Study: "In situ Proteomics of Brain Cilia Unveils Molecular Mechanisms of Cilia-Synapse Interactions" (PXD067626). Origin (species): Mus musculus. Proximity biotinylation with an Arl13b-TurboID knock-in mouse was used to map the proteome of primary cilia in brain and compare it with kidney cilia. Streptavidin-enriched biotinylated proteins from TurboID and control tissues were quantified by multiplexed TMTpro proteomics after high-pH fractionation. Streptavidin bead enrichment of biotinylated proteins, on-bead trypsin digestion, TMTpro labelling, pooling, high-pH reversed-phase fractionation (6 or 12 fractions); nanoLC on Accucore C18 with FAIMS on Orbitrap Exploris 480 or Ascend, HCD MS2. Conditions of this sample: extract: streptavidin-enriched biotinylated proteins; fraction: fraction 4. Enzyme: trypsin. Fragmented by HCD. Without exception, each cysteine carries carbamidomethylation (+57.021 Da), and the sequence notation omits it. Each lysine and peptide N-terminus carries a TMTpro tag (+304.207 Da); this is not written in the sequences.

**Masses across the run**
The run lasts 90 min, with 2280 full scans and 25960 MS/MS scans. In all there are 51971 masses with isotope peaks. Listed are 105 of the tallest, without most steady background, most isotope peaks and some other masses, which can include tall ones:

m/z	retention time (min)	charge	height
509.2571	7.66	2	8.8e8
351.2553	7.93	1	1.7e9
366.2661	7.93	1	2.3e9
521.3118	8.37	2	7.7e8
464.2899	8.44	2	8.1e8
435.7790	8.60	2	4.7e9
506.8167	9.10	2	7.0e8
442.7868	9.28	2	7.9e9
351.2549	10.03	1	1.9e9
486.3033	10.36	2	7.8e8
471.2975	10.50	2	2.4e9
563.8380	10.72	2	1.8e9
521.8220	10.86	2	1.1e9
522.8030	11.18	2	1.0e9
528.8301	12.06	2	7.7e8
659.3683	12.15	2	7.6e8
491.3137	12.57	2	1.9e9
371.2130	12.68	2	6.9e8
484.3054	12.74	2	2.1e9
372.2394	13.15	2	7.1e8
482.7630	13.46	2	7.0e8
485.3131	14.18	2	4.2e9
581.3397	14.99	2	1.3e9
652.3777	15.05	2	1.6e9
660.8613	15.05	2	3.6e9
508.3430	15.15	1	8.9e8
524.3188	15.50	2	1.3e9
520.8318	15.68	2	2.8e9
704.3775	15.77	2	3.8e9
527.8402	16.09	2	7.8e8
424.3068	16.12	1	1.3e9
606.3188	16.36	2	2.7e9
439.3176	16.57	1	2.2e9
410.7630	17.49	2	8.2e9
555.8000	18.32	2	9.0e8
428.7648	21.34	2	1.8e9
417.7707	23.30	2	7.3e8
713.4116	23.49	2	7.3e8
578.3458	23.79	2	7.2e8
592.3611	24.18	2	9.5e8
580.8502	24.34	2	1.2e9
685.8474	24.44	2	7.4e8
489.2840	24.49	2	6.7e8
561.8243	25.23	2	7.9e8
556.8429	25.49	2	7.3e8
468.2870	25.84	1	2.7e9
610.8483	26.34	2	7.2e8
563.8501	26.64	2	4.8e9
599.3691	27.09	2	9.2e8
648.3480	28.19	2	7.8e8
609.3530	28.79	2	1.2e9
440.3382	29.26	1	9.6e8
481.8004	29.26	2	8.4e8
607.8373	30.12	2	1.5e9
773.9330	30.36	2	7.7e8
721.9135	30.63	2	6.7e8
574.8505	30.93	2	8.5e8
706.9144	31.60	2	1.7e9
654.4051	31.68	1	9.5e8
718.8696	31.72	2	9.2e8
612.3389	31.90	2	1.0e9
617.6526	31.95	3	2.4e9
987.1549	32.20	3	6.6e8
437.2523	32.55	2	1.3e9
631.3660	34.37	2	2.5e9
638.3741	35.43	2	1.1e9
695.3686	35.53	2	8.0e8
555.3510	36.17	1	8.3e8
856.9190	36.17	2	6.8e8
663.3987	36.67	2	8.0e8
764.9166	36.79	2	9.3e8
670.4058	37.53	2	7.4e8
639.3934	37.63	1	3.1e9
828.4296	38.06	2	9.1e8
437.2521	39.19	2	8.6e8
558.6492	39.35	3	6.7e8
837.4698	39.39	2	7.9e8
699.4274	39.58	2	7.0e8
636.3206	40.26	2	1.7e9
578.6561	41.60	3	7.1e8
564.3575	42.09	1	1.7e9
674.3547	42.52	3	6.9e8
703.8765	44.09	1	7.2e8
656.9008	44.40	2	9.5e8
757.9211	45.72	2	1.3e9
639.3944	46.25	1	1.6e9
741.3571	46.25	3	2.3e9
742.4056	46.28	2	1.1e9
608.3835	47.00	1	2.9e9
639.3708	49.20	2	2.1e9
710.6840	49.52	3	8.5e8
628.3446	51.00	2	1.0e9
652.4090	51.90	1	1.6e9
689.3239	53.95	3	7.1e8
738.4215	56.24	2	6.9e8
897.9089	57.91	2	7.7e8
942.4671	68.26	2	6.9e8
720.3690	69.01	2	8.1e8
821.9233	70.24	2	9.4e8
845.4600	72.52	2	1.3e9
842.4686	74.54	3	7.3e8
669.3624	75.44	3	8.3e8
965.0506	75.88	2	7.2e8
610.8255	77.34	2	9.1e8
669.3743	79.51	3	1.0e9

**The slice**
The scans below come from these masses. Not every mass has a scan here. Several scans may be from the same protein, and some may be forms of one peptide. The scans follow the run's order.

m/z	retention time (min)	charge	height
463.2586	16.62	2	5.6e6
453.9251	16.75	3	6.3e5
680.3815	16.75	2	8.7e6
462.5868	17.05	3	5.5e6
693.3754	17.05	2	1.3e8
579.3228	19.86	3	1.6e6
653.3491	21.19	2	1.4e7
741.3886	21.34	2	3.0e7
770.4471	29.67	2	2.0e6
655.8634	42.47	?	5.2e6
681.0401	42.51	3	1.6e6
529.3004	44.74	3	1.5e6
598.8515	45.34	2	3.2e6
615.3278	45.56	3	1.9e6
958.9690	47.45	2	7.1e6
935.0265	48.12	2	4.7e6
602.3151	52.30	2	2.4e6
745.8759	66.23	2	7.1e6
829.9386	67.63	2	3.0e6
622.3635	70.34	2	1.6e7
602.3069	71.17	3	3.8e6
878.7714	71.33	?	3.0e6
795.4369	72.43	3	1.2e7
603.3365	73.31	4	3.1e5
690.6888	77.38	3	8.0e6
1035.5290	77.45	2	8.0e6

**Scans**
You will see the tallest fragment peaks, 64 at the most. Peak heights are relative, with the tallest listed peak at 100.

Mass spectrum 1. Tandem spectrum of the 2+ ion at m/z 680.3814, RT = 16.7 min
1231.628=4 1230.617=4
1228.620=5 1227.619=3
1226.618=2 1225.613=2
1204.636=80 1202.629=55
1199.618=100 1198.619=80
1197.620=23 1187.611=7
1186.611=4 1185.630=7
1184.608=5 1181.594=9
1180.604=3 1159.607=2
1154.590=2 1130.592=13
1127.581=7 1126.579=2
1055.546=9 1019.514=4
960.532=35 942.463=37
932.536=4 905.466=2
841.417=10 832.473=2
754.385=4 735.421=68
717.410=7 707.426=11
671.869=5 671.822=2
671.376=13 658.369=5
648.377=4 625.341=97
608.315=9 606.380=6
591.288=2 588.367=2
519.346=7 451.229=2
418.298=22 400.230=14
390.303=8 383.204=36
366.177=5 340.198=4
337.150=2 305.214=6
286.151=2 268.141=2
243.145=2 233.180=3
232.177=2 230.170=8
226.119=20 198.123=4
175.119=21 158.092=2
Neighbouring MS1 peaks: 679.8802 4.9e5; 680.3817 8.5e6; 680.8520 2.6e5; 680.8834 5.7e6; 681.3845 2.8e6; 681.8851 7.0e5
Candidate: LTSEPQPQR [0.99]
Source protein: Ras-related protein Rab-14 (Rab14, Q91V41)
Annotated peaks: y1-NH3 (158.092), y1 (175.119), int PQ-CO (198.123), int PQ (226.119), y2-NH3 (286.151), tag ion (305.214), y3-NH3 (383.204), a1 (390.303), y3 (400.230), b1 (418.298), int PQPQ (451.229), b2 (519.346), b3-H2O (588.367), b3 (606.380), y5-NH3 (608.315), y5 (625.341), precursor-H2O 2+ (671.376), precursor-NH3 2+ (671.869), a4 (707.426), b4-H2O (717.410), b4 (735.421), y6 (754.385), b5 (832.473), y7 (841.417), a6 (932.536), y8 (942.463), b6 (960.532)

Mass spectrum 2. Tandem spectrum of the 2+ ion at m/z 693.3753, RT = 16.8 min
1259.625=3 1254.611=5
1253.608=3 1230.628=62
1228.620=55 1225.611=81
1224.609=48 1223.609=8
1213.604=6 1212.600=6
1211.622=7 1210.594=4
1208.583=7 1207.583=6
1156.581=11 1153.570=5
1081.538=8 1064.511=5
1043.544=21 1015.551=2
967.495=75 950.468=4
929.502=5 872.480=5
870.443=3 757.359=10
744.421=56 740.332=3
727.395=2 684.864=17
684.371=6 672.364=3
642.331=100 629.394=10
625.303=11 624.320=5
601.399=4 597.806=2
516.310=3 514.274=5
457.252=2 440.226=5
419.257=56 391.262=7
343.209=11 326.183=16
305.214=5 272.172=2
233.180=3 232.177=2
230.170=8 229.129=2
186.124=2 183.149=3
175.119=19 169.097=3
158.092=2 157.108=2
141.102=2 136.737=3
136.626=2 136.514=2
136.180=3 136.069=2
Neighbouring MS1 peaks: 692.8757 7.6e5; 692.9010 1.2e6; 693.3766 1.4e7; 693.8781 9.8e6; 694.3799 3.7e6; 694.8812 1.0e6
Candidate: NPIDQGNPAR [0.99]
Source protein: Protein cornichon homolog 2 (Cnih2, O35089)
Annotated peaks: int PA-CO (141.102), y1-H2O (157.108), y1-NH3 (158.092), int PA (169.097), y1 (175.119), y2-NH3 (229.129), tag ion (305.214), y3-NH3 (326.183), y3 (343.209), a1 (391.262), b1 (419.257), y4-NH3 (440.226), y4 (457.252), y5 (514.274), b2 (516.310), a3 (601.399), y6-NH3 (625.303), b3 (629.394), y6 (642.331), precursor-H2O 2+ (684.371), precursor-NH3 2+ (684.864), b4-NH3 (727.395), y7-NH3 (740.332), b4 (744.421), y7 (757.359), y8 (870.443), b5 (872.480), b6 (929.502), y9-NH3 (950.468), y9 (967.495), a7 (1015.551), b7 (1043.544)

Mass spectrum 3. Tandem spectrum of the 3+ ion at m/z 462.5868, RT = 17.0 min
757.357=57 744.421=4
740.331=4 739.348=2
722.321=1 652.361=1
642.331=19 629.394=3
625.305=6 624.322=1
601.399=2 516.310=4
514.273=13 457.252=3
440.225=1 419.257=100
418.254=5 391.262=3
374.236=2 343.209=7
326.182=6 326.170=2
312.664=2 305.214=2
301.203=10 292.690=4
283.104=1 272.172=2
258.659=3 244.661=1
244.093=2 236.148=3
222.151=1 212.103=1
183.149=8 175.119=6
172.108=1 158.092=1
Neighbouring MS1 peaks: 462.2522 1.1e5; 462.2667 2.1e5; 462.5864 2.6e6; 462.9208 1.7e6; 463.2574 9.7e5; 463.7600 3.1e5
Same neutral mass as scan 2, at another charge and at about the same time. Shared peaks include that scan's b3, b4, y1, y3, y4, y5, y6 and y7.
Candidate: NPIDQGNPAR [0.99]
Source protein: Protein cornichon homolog 2 (Cnih2, O35089)
Annotated peaks: y1-NH3 (158.092), y3 2+ (172.108), y1 (175.119), int NP (212.103), int DQ (244.093), tag ion (305.214), int PID (326.170), y3-NH3 (326.182), y3 (343.209), a1 (391.262), b1 (419.257), y4-NH3 (440.225), y4 (457.252), y5 (514.273), b2 (516.310), a3 (601.399), y6-NH3 (625.305), b3 (629.394), y6 (642.331), y7-H2O (739.348), y7-NH3 (740.331), b4 (744.421), y7 (757.357)

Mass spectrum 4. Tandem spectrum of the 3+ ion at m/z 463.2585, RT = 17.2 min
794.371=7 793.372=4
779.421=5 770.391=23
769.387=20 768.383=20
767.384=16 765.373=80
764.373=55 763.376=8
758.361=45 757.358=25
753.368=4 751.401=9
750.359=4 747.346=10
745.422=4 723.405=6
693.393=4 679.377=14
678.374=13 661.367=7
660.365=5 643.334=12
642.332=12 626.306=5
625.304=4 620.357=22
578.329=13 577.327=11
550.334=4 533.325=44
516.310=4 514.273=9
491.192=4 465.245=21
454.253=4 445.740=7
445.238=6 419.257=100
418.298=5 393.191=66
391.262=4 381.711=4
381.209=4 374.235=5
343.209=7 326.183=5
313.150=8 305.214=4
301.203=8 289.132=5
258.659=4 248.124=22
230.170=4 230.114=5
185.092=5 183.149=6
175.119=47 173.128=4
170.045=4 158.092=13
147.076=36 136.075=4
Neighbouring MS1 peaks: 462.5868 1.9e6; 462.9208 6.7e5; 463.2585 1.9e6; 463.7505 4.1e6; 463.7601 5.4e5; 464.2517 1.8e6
Candidate: NPIDQGNPAR via the M+2 peak [0.90]
Source protein: Protein cornichon homolog 2 (Cnih2, O35089)
Annotated peaks: y1-NH3 (158.092), y1 (175.119), tag ion (305.214), y3-NH3 (326.183), y3 (343.209), a1 (391.262), b1 (419.257), y5 (514.273), b2 (516.310), y6-NH3 (625.304), y6-NH3 M+1 (626.306), y6 (642.332), y6 M+1 (643.334), y7 (757.358), y7 M+1 (758.361)

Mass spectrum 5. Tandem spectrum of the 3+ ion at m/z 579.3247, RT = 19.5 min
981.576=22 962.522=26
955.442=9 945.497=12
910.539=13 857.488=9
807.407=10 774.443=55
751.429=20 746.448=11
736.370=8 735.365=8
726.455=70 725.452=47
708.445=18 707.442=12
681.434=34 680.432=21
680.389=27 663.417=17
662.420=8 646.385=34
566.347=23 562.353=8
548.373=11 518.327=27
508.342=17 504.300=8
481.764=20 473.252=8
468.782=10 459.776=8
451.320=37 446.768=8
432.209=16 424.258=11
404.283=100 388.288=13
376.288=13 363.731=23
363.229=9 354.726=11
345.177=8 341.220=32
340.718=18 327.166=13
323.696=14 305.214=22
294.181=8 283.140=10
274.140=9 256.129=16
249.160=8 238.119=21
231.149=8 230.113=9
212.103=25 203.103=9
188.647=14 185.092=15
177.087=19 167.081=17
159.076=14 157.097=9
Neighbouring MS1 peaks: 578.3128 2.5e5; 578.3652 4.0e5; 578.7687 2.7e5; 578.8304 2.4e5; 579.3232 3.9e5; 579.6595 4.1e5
Candidate: VNQQPNANDK [0.99]
Source protein: Ubiquitin carboxyl-terminal hydrolase 14 (Usp14, Q9JMA1)
Annotated peaks: int PNA (283.140), tag ion (305.214), a1 (376.288), b1 (404.283), y1 (451.320), y6-NH3 2+ (473.252), y6 2+ (481.764), b2 (518.327), y2 (566.347), b3 (646.385), y3 (680.389), a4 (746.448), y4 (751.429), b4 (774.443), y6-NH3 (945.497), y6 (962.522)

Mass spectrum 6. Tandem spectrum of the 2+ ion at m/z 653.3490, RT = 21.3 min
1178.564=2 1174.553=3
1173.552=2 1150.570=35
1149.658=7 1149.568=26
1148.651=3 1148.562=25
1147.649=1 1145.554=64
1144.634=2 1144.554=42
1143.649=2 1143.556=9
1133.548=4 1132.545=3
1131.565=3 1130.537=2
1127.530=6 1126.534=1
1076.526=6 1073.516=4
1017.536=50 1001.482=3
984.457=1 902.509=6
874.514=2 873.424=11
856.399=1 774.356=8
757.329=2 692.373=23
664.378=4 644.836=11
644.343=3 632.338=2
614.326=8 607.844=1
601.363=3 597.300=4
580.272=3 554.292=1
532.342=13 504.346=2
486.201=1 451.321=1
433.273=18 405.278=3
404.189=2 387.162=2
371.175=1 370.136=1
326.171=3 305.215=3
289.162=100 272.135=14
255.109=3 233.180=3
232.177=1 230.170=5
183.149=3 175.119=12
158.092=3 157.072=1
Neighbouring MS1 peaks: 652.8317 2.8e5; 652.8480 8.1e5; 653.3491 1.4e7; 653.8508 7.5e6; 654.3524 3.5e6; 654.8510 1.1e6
Candidate: QVCPLDNR [0.99]
Source protein: E3 ubiquitin-protein ligase RBX1 (Rbx1, P62878)
Annotated peaks: y1-NH3 (158.092), y1 (175.119), y2-NH3 (272.135), y2 (289.162), tag ion (305.215), int PLD (326.171), int CPL (371.175), y3-NH3 (387.162), y3 (404.189), a1 (405.278), b1 (433.273), int CPLD (486.201), a2 (504.346), b2 (532.342), y5-NH3 (597.300), y5 (614.326), precursor-H2O 2+ (644.343), precursor-NH3 2+ (644.836), a3 (664.378), b3 (692.373), y6-NH3 (757.329), y6 (774.356), y7-NH3 (856.399), y7 (873.424), a5 (874.514), b5 (902.509), b6 (1017.536)

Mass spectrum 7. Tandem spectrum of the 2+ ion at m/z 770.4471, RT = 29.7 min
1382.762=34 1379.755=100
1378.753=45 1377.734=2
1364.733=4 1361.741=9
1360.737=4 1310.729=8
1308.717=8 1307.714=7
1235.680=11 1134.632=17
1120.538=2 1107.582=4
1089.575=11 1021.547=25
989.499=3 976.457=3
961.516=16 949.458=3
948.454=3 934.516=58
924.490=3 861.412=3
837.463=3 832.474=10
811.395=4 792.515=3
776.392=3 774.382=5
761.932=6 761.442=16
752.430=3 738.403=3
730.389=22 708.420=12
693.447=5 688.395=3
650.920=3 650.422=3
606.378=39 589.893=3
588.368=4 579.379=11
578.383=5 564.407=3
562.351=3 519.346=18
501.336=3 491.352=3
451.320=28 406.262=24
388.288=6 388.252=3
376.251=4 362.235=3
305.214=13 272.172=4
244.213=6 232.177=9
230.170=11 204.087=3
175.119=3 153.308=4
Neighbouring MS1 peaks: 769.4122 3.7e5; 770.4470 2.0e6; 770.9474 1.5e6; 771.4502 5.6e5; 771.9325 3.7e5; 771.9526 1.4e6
Candidate: TLSPEEQK [0.99]
Source protein: Splicing factor 3B subunit 1 (Sf3b1, Q99NB9)
Annotated peaks: tag ion (305.214), b1 (406.262), y1 (451.320), a2 (491.352), b2-H2O (501.336), b2 (519.346), y2-NH3 (562.351), a3 (578.383), y2 (579.379), b3-H2O (588.368), b3 (606.378), y3 (708.420), precursor-H2O 2+ (761.442), precursor-NH3 2+ (761.932), b5 (832.474), y4 (837.463), y5 (934.516), b6 (961.516), y6 (1021.547), b7 (1089.575), y7 (1134.632)

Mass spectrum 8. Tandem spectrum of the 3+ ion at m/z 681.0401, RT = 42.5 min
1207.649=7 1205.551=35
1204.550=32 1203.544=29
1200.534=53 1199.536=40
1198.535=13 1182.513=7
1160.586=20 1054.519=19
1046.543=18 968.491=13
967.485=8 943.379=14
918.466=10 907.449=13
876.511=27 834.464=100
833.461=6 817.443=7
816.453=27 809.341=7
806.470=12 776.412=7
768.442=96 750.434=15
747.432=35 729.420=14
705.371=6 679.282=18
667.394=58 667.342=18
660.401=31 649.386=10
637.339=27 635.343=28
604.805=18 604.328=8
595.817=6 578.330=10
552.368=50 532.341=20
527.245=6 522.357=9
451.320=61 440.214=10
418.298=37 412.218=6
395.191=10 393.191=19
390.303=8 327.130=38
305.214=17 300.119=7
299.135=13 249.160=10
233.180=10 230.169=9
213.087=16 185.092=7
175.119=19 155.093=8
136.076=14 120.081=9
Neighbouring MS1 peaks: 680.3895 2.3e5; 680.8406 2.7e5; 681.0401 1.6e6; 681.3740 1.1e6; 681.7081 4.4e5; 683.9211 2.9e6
Candidate: LNQSSPDNLTDTK [0.99]
Source protein: Calmodulin-regulated spectrin-associated protein 2 (Camsap2, Q8C1B1)
Annotated peaks: int SP (185.092), int PD (213.087), int SPD (300.119), tag ion (305.214), int PDN (327.130), a1 (390.303), b1 (418.298), int PDNL (440.214), y1 (451.320), b2 (532.341), y2 (552.368), y8-NH3 2+ (595.817), y8 2+ (604.328), y3-H2O (649.386), b3 (660.401), y3 (667.394), b4-H2O (729.420), b4 (747.432), y4-H2O (750.434), y4 (768.442), a5 (806.470), b5-H2O (816.453), b5-NH3 (817.443), b5 (834.464), b7 (1046.543), b8 (1160.586), y8 (1207.649)

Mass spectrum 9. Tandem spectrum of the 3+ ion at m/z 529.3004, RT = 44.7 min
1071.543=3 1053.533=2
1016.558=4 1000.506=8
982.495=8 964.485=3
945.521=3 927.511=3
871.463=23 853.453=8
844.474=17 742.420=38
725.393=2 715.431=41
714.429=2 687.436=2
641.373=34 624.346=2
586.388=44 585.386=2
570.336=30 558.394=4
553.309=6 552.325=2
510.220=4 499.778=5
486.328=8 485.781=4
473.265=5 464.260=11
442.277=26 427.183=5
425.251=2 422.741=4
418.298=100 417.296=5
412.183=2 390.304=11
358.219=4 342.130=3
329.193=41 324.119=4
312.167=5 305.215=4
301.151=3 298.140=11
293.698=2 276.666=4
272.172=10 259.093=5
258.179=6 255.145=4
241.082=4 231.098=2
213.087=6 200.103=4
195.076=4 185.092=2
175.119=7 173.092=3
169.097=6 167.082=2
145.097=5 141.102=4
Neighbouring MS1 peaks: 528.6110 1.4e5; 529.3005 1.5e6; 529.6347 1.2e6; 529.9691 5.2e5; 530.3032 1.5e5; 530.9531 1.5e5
Candidate: IPAEETAQLGPR [0.99]
Source protein: Spatacsin (Spg11, Q3UHA3)
Annotated peaks: int PA-CO (141.102), int TA-CO (145.097), int PA (169.097), int TA (173.092), y1 (175.119), int AQ (200.103), int ET-H2O (213.087), int ET (231.098), int EE-H2O (241.082), y2-NH3 (255.145), int EE (259.093), y2 (272.172), int PAE (298.140), int TAQ (301.151), tag ion (305.215), y3-NH3 (312.167), y3 (329.193), a1 (390.304), b1 (418.298), y4-NH3 (425.251), int PAEE (427.183), y4 (442.277), y5-NH3 (553.309), a3 (558.394), y5 (570.336), b3 (586.388), y6-NH3 (624.346), y6 (641.373), a4 (687.436), b4 (715.431), y7-NH3 (725.393), y7 (742.420), b5 (844.474), y8-H2O (853.453), y8 (871.463), b6-H2O (927.511), b6 (945.521), y9-H2O (982.495), y9 (1000.506), b7 (1016.558), y10-H2O (1053.533), y10 (1071.543)

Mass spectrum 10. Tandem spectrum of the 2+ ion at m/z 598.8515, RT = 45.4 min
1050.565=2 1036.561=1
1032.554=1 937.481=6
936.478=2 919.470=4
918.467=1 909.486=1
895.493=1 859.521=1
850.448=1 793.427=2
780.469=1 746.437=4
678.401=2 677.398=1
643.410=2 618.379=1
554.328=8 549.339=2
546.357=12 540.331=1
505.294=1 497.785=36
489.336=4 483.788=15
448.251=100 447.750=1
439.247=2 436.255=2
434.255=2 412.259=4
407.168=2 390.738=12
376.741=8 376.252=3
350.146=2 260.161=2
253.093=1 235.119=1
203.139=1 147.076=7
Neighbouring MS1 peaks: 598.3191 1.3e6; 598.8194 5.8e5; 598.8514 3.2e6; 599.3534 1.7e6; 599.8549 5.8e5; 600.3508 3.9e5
Candidate: AIGPHDVLA [0.99]
Source protein: Splicing factor 3B subunit 1 (Sf3b1, Q99NB9)
Annotated peaks: y2 (203.139), int PH (235.119), int HD (253.093), int PHD (350.146), b1 (376.252), b5 2+ (390.738), int GPHD (407.168), b6-H2O 2+ (439.247), b6 2+ (448.251), b2 (489.336), b7 2+ (497.785), b3 (546.357), b8 2+ (554.328), b4 (643.410), b5 (780.469), b6 (895.493)

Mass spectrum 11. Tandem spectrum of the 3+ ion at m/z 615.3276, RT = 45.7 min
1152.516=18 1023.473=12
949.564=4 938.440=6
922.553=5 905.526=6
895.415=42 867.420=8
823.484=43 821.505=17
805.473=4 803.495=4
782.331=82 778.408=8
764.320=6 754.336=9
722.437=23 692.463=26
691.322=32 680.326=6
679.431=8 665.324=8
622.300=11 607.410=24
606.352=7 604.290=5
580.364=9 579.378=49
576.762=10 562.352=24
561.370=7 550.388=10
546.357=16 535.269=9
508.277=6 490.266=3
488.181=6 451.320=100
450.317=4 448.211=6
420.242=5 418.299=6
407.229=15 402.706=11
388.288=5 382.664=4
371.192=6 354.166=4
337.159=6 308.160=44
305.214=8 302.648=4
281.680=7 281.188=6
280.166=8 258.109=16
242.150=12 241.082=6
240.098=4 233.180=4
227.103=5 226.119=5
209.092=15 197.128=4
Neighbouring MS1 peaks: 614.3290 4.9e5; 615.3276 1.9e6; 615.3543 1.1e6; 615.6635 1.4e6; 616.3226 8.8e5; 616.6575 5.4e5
Candidate: DDSCLQELQK [0.99]
Source protein: Spatacsin (Spg11, Q3UHA3)
Annotated peaks: int QE-H2O (240.098), int LQ (242.150), int QE (258.109), y2-NH3 2+ (281.680), tag ion (305.214), int LQE (371.192), b1 (420.242), y1 (451.320), b2 (535.269), y2-H2O (561.370), y2-NH3 (562.352), y2 (579.378), b3-H2O (604.290), b3 (622.300), y3 (692.463), a4 (754.336), b4-H2O (764.320), b4 (782.331), y4-H2O (803.495), y4 (821.505), a5 (867.420), b5 (895.415), y5 (949.564), b6 (1023.473), b7 (1152.516)

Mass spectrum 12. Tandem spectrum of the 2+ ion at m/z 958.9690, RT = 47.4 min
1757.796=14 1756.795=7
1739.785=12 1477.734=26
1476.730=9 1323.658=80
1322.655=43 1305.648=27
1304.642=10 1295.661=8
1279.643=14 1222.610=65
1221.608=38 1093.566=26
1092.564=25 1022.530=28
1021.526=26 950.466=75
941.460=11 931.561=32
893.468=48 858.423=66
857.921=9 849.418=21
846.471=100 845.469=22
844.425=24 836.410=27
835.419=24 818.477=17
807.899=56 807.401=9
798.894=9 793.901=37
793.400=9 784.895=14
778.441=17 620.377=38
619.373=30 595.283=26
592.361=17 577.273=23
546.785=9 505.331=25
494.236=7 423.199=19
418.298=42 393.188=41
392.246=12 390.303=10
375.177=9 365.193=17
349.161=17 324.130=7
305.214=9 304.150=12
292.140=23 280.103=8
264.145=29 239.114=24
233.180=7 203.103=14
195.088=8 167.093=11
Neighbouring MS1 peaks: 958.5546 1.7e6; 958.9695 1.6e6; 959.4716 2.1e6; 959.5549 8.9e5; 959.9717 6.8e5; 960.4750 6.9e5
Candidate: LSSWDQAETPGHTPS [0.99]
Source protein: Splicing factor 3B subunit 1 (Sf3b1, Q99NB9)
Annotated peaks: y2 (203.103), int PGH (292.140), y3 (304.150), tag ion (305.214), a1 (390.303), int TPGH (393.188), b1 (418.298), y4-H2O (423.199), b2 (505.331), y6-H2O (577.273), b3 (592.361), y6 (595.283), b4 (778.441), b12 2+ (807.401), b13 2+ (857.921), b5 (893.468), b6 (1021.526), b6 M+1 (1022.530), b7 (1092.564), b7 M+1 (1093.566), b8 (1221.608), b9-H2O (1304.642), b9 (1322.655), b11 (1476.730)

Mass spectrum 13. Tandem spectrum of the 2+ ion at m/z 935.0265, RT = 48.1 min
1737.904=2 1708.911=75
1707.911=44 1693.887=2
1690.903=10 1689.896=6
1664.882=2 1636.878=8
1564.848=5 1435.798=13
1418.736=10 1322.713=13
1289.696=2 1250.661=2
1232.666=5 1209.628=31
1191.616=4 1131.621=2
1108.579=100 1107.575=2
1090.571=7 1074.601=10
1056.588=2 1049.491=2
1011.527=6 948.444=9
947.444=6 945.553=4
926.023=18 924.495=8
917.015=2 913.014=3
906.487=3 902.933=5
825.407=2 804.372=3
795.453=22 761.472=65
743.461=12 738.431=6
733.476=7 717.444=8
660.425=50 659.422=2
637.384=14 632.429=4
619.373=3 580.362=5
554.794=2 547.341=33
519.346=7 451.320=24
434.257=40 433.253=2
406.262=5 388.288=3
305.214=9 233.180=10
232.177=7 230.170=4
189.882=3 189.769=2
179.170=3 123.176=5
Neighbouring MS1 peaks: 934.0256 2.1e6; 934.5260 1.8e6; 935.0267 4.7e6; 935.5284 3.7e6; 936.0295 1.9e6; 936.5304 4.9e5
Candidate: ELLTPSEGTGEK [0.99]
Source protein: Spatacsin (Spg11, Q3UHA3)
Annotated peaks: tag ion (305.214), a1 (406.262), b1 (434.257), y1 (451.320), a2 (519.346), b2 (547.341), y8 2+ (554.794), y2 (580.362), y3-H2O (619.373), a3 (632.429), y3 (637.384), b3 (660.425), a4 (733.476), y4 (738.431), b4-H2O (743.461), b4 (761.472), y5 (795.453), y6-H2O (906.487), y6 (924.495), precursor-H2O 2+ (926.023), b6 (945.553), y7 (1011.527), b7-H2O (1056.588), b7 (1074.601), y8-H2O (1090.571), y8 (1108.579), b8 (1131.621), y9-H2O (1191.616), y9 (1209.628), b9 (1232.666), b10 (1289.696), y10 (1322.713), b11 (1418.736), y11 (1435.798)

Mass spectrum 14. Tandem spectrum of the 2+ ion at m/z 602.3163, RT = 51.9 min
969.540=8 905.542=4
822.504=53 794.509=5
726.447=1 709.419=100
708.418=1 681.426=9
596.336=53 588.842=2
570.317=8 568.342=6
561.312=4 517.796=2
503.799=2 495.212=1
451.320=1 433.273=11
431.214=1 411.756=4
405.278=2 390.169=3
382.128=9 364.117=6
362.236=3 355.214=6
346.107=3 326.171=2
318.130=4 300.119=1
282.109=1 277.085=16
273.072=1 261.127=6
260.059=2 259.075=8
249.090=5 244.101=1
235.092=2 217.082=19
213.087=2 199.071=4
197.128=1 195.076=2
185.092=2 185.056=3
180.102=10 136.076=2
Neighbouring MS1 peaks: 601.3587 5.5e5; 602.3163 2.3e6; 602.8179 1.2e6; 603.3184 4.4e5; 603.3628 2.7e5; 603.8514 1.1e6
Candidate: GAYLLM(ox)ES [0.99]
Source protein: Monoglyceride lipase (Mgll, O35678)
Annotated peaks: imm Y (136.076), y2-H2O (217.082), y2 (235.092), int M(ox)E-CO (249.090), int M(ox)E-H2O (259.075), int LM(ox) (261.127), int M(ox)E (277.085), y3-CH4SO (318.130), b1 (362.236), y3-H2O (364.117), y3 (382.128), int LM(ox)E (390.169), a2 (405.278), y4-CH4SO (431.214), b2 (433.273), y4 (495.212), a3 (568.342), precursor-CH4SO 2+ (570.317), b3 (596.336), a4 (681.426), b4 (709.419), a5 (794.509), b5 (822.504), b6-CH4SO (905.542), b6 (969.540)

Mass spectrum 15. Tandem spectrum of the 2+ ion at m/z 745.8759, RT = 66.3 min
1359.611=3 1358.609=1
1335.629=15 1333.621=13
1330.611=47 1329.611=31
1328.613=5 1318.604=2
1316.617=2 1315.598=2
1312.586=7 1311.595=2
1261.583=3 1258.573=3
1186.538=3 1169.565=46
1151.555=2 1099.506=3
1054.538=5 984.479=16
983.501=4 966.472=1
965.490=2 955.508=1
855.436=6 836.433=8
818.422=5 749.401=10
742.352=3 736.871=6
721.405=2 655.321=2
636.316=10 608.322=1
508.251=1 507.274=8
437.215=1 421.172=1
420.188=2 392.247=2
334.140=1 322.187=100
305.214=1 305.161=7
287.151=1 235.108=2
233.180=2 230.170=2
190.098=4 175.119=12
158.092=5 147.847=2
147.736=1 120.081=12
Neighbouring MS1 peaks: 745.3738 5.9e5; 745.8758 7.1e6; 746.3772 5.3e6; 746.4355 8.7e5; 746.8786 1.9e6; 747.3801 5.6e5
Candidate: SDEISFADFR [0.99]
Source protein: Rab3 GTPase-activating protein catalytic subunit (Rab3gap1, Q80UJ7)
Annotated peaks: imm F (120.081), y1-NH3 (158.092), y1 (175.119), int SF (235.108), y2-NH3 (305.161), tag ion (305.214), y2 (322.187), int FAD (334.140), b1 (392.247), y3-NH3 (420.188), int SFAD (421.172), y3 (437.215), b2 (507.274), y4 (508.251), a3 (608.322), b3 (636.316), y5 (655.321), a4 (721.405), precursor-H2O 2+ (736.871), y6 (742.352), b4 (749.401), b5-H2O (818.422), b5 (836.433), y7 (855.436), a6 (955.508), b6-H2O (965.490), y8-H2O (966.472), b6 (983.501), y8 (984.479), b7 (1054.538), y9 (1099.506), b8-H2O (1151.555), b8 (1169.565)

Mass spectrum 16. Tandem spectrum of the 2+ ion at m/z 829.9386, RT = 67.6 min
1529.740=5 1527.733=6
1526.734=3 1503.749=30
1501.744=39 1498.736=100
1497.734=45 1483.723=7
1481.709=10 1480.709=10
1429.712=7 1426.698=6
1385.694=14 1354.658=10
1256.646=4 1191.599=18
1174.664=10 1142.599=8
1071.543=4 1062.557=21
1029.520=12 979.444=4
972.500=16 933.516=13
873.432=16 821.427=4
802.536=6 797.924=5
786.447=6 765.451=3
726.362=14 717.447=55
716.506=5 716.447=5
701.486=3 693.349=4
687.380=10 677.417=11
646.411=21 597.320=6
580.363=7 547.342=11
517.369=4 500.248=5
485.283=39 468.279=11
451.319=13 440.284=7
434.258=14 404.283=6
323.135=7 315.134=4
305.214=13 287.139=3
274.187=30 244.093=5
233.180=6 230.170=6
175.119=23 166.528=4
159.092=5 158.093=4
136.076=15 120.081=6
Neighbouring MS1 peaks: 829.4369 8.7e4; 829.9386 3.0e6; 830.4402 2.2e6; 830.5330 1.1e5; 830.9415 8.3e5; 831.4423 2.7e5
Candidate: YEEFVGLNEVR [0.99]
Source protein: Mitochondrial potassium channel (Ccdc51, Q3URS9)
Annotated peaks: imm F (120.081), imm Y (136.076), y1-NH3 (158.093), y1 (175.119), y2 (274.187), tag ion (305.214), a1 (440.284), b1 (468.279), y4-NH3 (500.248), b2 (597.320), y6 (687.380), b3 (726.362), y7 (786.447), precursor-NH3 2+ (821.427), b4 (873.432), y8 (933.516), b5 (972.500), b6 (1029.520), y9 (1062.557), b7 (1142.599), y10 (1191.599), b8 (1256.646), b9 (1385.694)

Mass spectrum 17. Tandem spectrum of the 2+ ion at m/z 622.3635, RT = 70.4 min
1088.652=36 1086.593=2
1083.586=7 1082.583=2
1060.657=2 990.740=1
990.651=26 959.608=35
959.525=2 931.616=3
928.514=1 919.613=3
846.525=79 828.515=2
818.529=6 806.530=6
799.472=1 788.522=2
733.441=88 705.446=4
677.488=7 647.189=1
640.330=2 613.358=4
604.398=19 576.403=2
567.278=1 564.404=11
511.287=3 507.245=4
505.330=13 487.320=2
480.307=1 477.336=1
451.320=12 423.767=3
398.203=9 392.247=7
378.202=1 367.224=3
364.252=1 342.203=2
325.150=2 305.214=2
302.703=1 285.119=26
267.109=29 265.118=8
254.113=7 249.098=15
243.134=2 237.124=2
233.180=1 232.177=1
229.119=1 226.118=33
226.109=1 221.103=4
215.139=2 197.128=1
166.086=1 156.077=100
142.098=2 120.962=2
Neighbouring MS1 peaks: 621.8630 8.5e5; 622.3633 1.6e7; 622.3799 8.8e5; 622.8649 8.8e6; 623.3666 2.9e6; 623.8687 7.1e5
Candidate: SLVEIIEH [0.99]
Source protein: Splicing factor 3B subunit 1 (Sf3b1, Q99NB9)
Annotated peaks: y1 (156.077), int EI-CO (215.139), int VE (229.119), int EI (243.134), y2-H2O (267.109), y2 (285.119), tag ion (305.214), int LVE (342.203), a1 (364.252), b1 (392.247), y3 (398.203), a2 (477.336), b2-H2O (487.320), b2 (505.330), y4 (511.287), a3 (576.403), b3 (604.398), precursor-H2O 2+ (613.358), y5 (640.330), a4 (705.446), b4 (733.441), a5 (818.529), b5-H2O (828.515), b5 (846.525), a6 (931.616), b6 (959.608), a7 (1060.657), b7 (1088.652)

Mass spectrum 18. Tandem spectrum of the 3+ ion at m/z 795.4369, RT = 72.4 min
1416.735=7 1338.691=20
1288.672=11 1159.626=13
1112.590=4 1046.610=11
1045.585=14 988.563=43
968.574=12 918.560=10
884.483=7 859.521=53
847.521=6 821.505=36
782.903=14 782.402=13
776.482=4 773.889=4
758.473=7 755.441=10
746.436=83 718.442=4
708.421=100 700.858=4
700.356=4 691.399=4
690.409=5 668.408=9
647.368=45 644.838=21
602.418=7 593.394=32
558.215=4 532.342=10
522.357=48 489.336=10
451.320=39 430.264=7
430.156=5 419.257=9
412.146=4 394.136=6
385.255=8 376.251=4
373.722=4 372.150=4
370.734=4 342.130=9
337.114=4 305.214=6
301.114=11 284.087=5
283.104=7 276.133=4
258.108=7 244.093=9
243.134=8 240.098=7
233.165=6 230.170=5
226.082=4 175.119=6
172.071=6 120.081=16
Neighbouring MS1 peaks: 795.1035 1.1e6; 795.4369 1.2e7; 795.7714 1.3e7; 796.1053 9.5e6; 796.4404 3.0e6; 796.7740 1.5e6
Candidate: ALLSSAAQPEDLESPSVPLR [0.90]
Source protein: Spatacsin (Spg11, Q3UHA3)
Annotated peaks: y1 (175.119), tag ion (305.214), b1 (376.251), y3 (385.255), b2 (489.336), b3 (602.418), y6 (668.408), y7 (755.441), b5-H2O (758.473), b5 (776.482), b6 (847.521), y8 (884.483), b7 (918.560), b8 (1046.610), y10 (1112.590), y12 (1338.691)

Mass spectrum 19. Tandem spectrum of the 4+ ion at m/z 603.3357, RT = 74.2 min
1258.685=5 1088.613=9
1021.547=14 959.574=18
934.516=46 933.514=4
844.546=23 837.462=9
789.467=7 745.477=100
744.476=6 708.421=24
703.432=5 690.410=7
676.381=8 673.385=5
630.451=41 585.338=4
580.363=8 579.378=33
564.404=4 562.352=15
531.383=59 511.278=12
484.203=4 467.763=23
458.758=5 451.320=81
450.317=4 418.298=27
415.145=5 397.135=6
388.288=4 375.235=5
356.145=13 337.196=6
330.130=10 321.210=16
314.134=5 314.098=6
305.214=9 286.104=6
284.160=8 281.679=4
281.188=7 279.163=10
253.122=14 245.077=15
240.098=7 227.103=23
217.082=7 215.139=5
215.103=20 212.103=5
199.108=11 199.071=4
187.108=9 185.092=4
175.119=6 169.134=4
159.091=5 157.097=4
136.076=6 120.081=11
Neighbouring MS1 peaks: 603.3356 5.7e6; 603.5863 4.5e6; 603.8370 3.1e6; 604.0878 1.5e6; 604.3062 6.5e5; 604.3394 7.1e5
Compared with scan 7, this peptide measures about 870.43 Da heavier. The peaks in common include that scan's y1, y2, y3, y4, y5 and y6.
Candidate: LLVDVDESTLSPEEQK [0.99]
Source protein: Splicing factor 3B subunit 1 (Sf3b1, Q99NB9)
Annotated peaks: int SP-CO (157.097), int SP (185.092), int VD-CO (187.108), int ES-H2O (199.071), int PE-CO (199.108), int VD (215.103), int TL (215.139), int ES (217.082), int PE (227.103), int DE (245.077), y2-NH3 2+ (281.679), tag ion (305.214), int SPE (314.134), int DVD (330.130), int PEE (356.145), b1 (418.298), y1 (451.320), y5-H2O 2+ (458.758), y5 2+ (467.763), int PEEQ (484.203), y6 2+ (511.278), b2 (531.383), y2-NH3 (562.352), y2 (579.378), b3 (630.451), y3-H2O (690.410), y3 (708.421), b4 (745.477), y4 (837.462), b5 (844.546), y5 (934.516), b6 (959.574), y6 (1021.547), b7 (1088.613), b9-H2O (1258.685)

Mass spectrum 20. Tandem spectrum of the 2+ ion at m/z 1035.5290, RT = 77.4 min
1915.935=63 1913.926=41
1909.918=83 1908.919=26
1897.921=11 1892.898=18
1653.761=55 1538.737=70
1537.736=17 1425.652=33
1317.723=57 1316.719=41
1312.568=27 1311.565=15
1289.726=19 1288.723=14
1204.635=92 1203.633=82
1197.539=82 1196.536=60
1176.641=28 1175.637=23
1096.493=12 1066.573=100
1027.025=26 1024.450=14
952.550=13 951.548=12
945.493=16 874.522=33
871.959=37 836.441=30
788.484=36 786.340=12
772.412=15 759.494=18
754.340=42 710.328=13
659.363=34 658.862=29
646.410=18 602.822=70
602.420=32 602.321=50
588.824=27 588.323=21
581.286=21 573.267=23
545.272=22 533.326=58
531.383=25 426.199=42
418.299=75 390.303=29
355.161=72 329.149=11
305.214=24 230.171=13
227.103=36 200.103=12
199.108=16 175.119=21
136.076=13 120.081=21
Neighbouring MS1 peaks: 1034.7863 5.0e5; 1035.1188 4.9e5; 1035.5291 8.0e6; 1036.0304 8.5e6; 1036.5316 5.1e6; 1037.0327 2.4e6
Candidate: LDILDTAGQEEFGAMR [0.99]
Source protein: Ras-related protein R-Ras2 (Rras2, P62071) (or a close relative)
Annotated peaks: imm F (120.081), y1 (175.119), tag ion (305.214), a1 (390.303), b1 (418.299), b2 (533.326), y5 (581.286), b3 (646.410), y6 (710.328), b4 (759.494), b5 (874.522), y9 (1024.450), precursor-NH3 2+ (1027.025), y11 (1196.536), y11 M+1 (1197.539), y12 (1311.565), y14 (1537.736)

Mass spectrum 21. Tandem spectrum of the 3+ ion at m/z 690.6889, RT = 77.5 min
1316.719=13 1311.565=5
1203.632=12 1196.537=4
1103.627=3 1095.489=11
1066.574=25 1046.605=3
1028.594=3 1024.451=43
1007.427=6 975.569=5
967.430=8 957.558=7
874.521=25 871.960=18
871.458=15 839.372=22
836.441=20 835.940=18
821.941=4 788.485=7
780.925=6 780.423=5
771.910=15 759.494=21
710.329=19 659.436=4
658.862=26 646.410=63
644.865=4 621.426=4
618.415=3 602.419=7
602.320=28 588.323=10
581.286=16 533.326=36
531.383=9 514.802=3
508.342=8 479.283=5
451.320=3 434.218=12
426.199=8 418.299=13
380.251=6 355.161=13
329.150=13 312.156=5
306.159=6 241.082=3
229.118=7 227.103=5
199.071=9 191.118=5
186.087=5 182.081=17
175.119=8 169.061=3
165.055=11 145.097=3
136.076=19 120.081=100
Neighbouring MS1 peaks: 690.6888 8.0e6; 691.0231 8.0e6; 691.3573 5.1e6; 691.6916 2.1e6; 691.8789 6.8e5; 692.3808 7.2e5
Same neutral mass as scan 20, at another charge and at about the same time. Shared peaks include scan 20's b4, b5, y1, y5, y6, y9, y11 and y12.
Candidate: LDILDTAGQEEFGAMR [0.99]
Source protein: Ras-related protein R-Ras2 (Rras2, P62071) (or a close relative)
Annotated peaks: imm F (120.081), y1 (175.119), int GQ (186.087), int DI (229.118), y2 (306.159), b1 (418.299), y4 (434.218), b2 (533.326), y5 (581.286), a3 (618.415), b3 (646.410), y6 (710.329), b4 (759.494), y7 (839.372), b5 (874.521), b6-H2O (957.558), y8 (967.430), b6 (975.569), y9-NH3 (1007.427), y9 (1024.451), b7-H2O (1028.594), b7 (1046.605), y10 (1095.489), b8 (1103.627), y11 (1196.537), y12 (1311.565)

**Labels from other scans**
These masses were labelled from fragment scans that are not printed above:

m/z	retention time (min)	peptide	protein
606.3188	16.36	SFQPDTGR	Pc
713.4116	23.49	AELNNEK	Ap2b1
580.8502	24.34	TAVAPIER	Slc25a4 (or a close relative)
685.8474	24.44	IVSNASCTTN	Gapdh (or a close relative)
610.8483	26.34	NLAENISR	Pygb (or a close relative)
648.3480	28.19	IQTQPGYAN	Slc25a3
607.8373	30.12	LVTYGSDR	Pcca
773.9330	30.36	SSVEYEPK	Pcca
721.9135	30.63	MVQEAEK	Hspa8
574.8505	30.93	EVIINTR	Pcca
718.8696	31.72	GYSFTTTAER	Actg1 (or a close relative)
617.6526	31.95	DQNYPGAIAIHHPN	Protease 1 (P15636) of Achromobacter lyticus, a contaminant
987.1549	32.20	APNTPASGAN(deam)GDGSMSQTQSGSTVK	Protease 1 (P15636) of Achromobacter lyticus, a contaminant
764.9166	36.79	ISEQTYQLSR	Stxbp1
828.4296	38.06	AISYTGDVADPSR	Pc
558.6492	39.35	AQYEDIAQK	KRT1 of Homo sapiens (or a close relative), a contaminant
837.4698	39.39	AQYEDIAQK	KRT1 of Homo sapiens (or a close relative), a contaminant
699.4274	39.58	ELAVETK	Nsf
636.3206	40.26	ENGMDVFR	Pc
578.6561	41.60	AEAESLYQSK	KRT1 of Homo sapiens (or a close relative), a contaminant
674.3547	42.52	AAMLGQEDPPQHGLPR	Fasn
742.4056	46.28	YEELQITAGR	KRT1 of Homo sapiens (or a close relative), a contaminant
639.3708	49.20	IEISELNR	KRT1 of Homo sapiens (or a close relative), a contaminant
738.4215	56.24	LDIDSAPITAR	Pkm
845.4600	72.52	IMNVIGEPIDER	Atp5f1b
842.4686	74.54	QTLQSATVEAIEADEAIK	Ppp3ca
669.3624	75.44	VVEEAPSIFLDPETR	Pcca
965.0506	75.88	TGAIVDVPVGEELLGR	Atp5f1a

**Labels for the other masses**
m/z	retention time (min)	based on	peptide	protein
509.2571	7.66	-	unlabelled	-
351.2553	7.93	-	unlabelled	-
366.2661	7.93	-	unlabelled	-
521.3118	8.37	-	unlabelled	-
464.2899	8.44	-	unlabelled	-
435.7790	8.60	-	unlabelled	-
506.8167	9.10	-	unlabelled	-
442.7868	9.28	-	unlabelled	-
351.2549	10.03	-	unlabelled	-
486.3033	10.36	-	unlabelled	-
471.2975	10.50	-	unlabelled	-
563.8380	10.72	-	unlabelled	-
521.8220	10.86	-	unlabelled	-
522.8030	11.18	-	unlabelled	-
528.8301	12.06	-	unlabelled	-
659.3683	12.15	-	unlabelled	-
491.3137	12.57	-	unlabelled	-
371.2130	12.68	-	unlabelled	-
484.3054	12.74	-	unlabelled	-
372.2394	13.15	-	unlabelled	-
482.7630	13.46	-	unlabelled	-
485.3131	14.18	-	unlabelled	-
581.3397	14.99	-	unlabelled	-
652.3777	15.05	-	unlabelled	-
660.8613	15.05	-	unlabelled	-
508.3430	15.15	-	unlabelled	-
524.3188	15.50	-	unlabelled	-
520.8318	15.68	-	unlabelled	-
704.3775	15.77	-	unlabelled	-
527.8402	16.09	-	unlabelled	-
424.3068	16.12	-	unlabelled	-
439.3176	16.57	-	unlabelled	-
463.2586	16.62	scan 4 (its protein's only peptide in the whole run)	NPIDQGNPAR via the M+2 peak	Cnih2 (rests on one peptide)
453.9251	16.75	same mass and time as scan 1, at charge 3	LTSEPQPQR	Rab14
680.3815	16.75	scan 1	LTSEPQPQR	Rab14
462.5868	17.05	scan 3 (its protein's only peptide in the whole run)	NPIDQGNPAR	Cnih2 (rests on one peptide)
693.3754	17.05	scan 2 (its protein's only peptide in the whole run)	NPIDQGNPAR	Cnih2 (rests on one peptide)
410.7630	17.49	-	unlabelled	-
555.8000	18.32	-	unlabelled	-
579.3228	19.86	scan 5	VNQQPNANDK	Usp14
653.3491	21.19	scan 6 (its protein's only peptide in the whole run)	QVCPLDNR	Rbx1 (rests on one peptide)
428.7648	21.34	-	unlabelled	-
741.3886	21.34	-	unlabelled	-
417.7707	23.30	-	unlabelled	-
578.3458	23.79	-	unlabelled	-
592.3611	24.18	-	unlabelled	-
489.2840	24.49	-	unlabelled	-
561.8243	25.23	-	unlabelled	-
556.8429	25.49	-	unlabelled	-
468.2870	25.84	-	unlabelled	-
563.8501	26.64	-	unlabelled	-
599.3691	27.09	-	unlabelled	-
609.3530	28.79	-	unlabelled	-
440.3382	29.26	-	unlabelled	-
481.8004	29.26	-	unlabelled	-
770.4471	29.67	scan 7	TLSPEEQK	Sf3b1
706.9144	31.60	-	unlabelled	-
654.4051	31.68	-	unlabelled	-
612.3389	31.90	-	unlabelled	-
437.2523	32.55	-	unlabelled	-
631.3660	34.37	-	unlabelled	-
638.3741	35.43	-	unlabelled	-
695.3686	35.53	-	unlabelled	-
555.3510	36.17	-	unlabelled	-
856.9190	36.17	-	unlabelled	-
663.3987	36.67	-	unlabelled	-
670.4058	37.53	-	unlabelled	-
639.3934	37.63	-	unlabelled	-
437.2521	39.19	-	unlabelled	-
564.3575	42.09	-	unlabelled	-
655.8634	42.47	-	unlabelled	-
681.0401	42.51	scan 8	LNQSSPDNLTDTK	Camsap2
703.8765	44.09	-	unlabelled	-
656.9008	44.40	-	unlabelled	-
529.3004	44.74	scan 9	IPAEETAQLGPR	Spg11
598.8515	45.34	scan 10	AIGPHDVLA	Sf3b1
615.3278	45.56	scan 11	DDSCLQELQK	Spg11
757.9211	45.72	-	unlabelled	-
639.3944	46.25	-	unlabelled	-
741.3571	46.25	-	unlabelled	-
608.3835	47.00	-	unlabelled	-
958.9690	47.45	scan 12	LSSWDQAETPGHTPS	Sf3b1
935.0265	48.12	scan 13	ELLTPSEGTGEK	Spg11
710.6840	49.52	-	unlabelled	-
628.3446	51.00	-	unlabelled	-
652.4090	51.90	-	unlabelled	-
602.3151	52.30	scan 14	GAYLLM(ox)ES	Mgll
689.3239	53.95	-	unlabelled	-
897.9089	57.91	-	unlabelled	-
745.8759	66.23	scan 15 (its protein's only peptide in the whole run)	SDEISFADFR	Rab3gap1 (rests on one peptide)
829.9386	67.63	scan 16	YEEFVGLNEVR	Ccdc51
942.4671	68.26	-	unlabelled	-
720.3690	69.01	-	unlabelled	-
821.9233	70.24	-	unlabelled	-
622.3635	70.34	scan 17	SLVEIIEH	Sf3b1
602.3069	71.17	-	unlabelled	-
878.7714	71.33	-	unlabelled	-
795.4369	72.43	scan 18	ALLSSAAQPEDLESPSVPLR	Spg11
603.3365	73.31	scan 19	LLVDVDESTLSPEEQK	Sf3b1
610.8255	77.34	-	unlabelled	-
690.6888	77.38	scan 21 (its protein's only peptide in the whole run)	LDILDTAGQEEFGAMR	Rras2 (or a close relative) (rests on one peptide)
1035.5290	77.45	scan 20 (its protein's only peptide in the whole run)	LDILDTAGQEEFGAMR	Rras2 (or a close relative) (rests on one peptide)
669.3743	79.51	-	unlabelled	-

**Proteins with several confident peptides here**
- Scans 7, 10, 12, 17 and 19: 5 peptides of Splicing factor 3B subunit 1 (Sf3b1, Q99NB9). These scans cover residues 215-229, 478-493, 685-692 and 1087-1095 of its 1304 residues.
- Scans 9, 11, 13 and 18: 4 peptides of Spatacsin (Spg11, Q3UHA3). These scans cover residues 30-41, 1410-1419, 1919-1938 and 2047-2058 of its 2430 residues.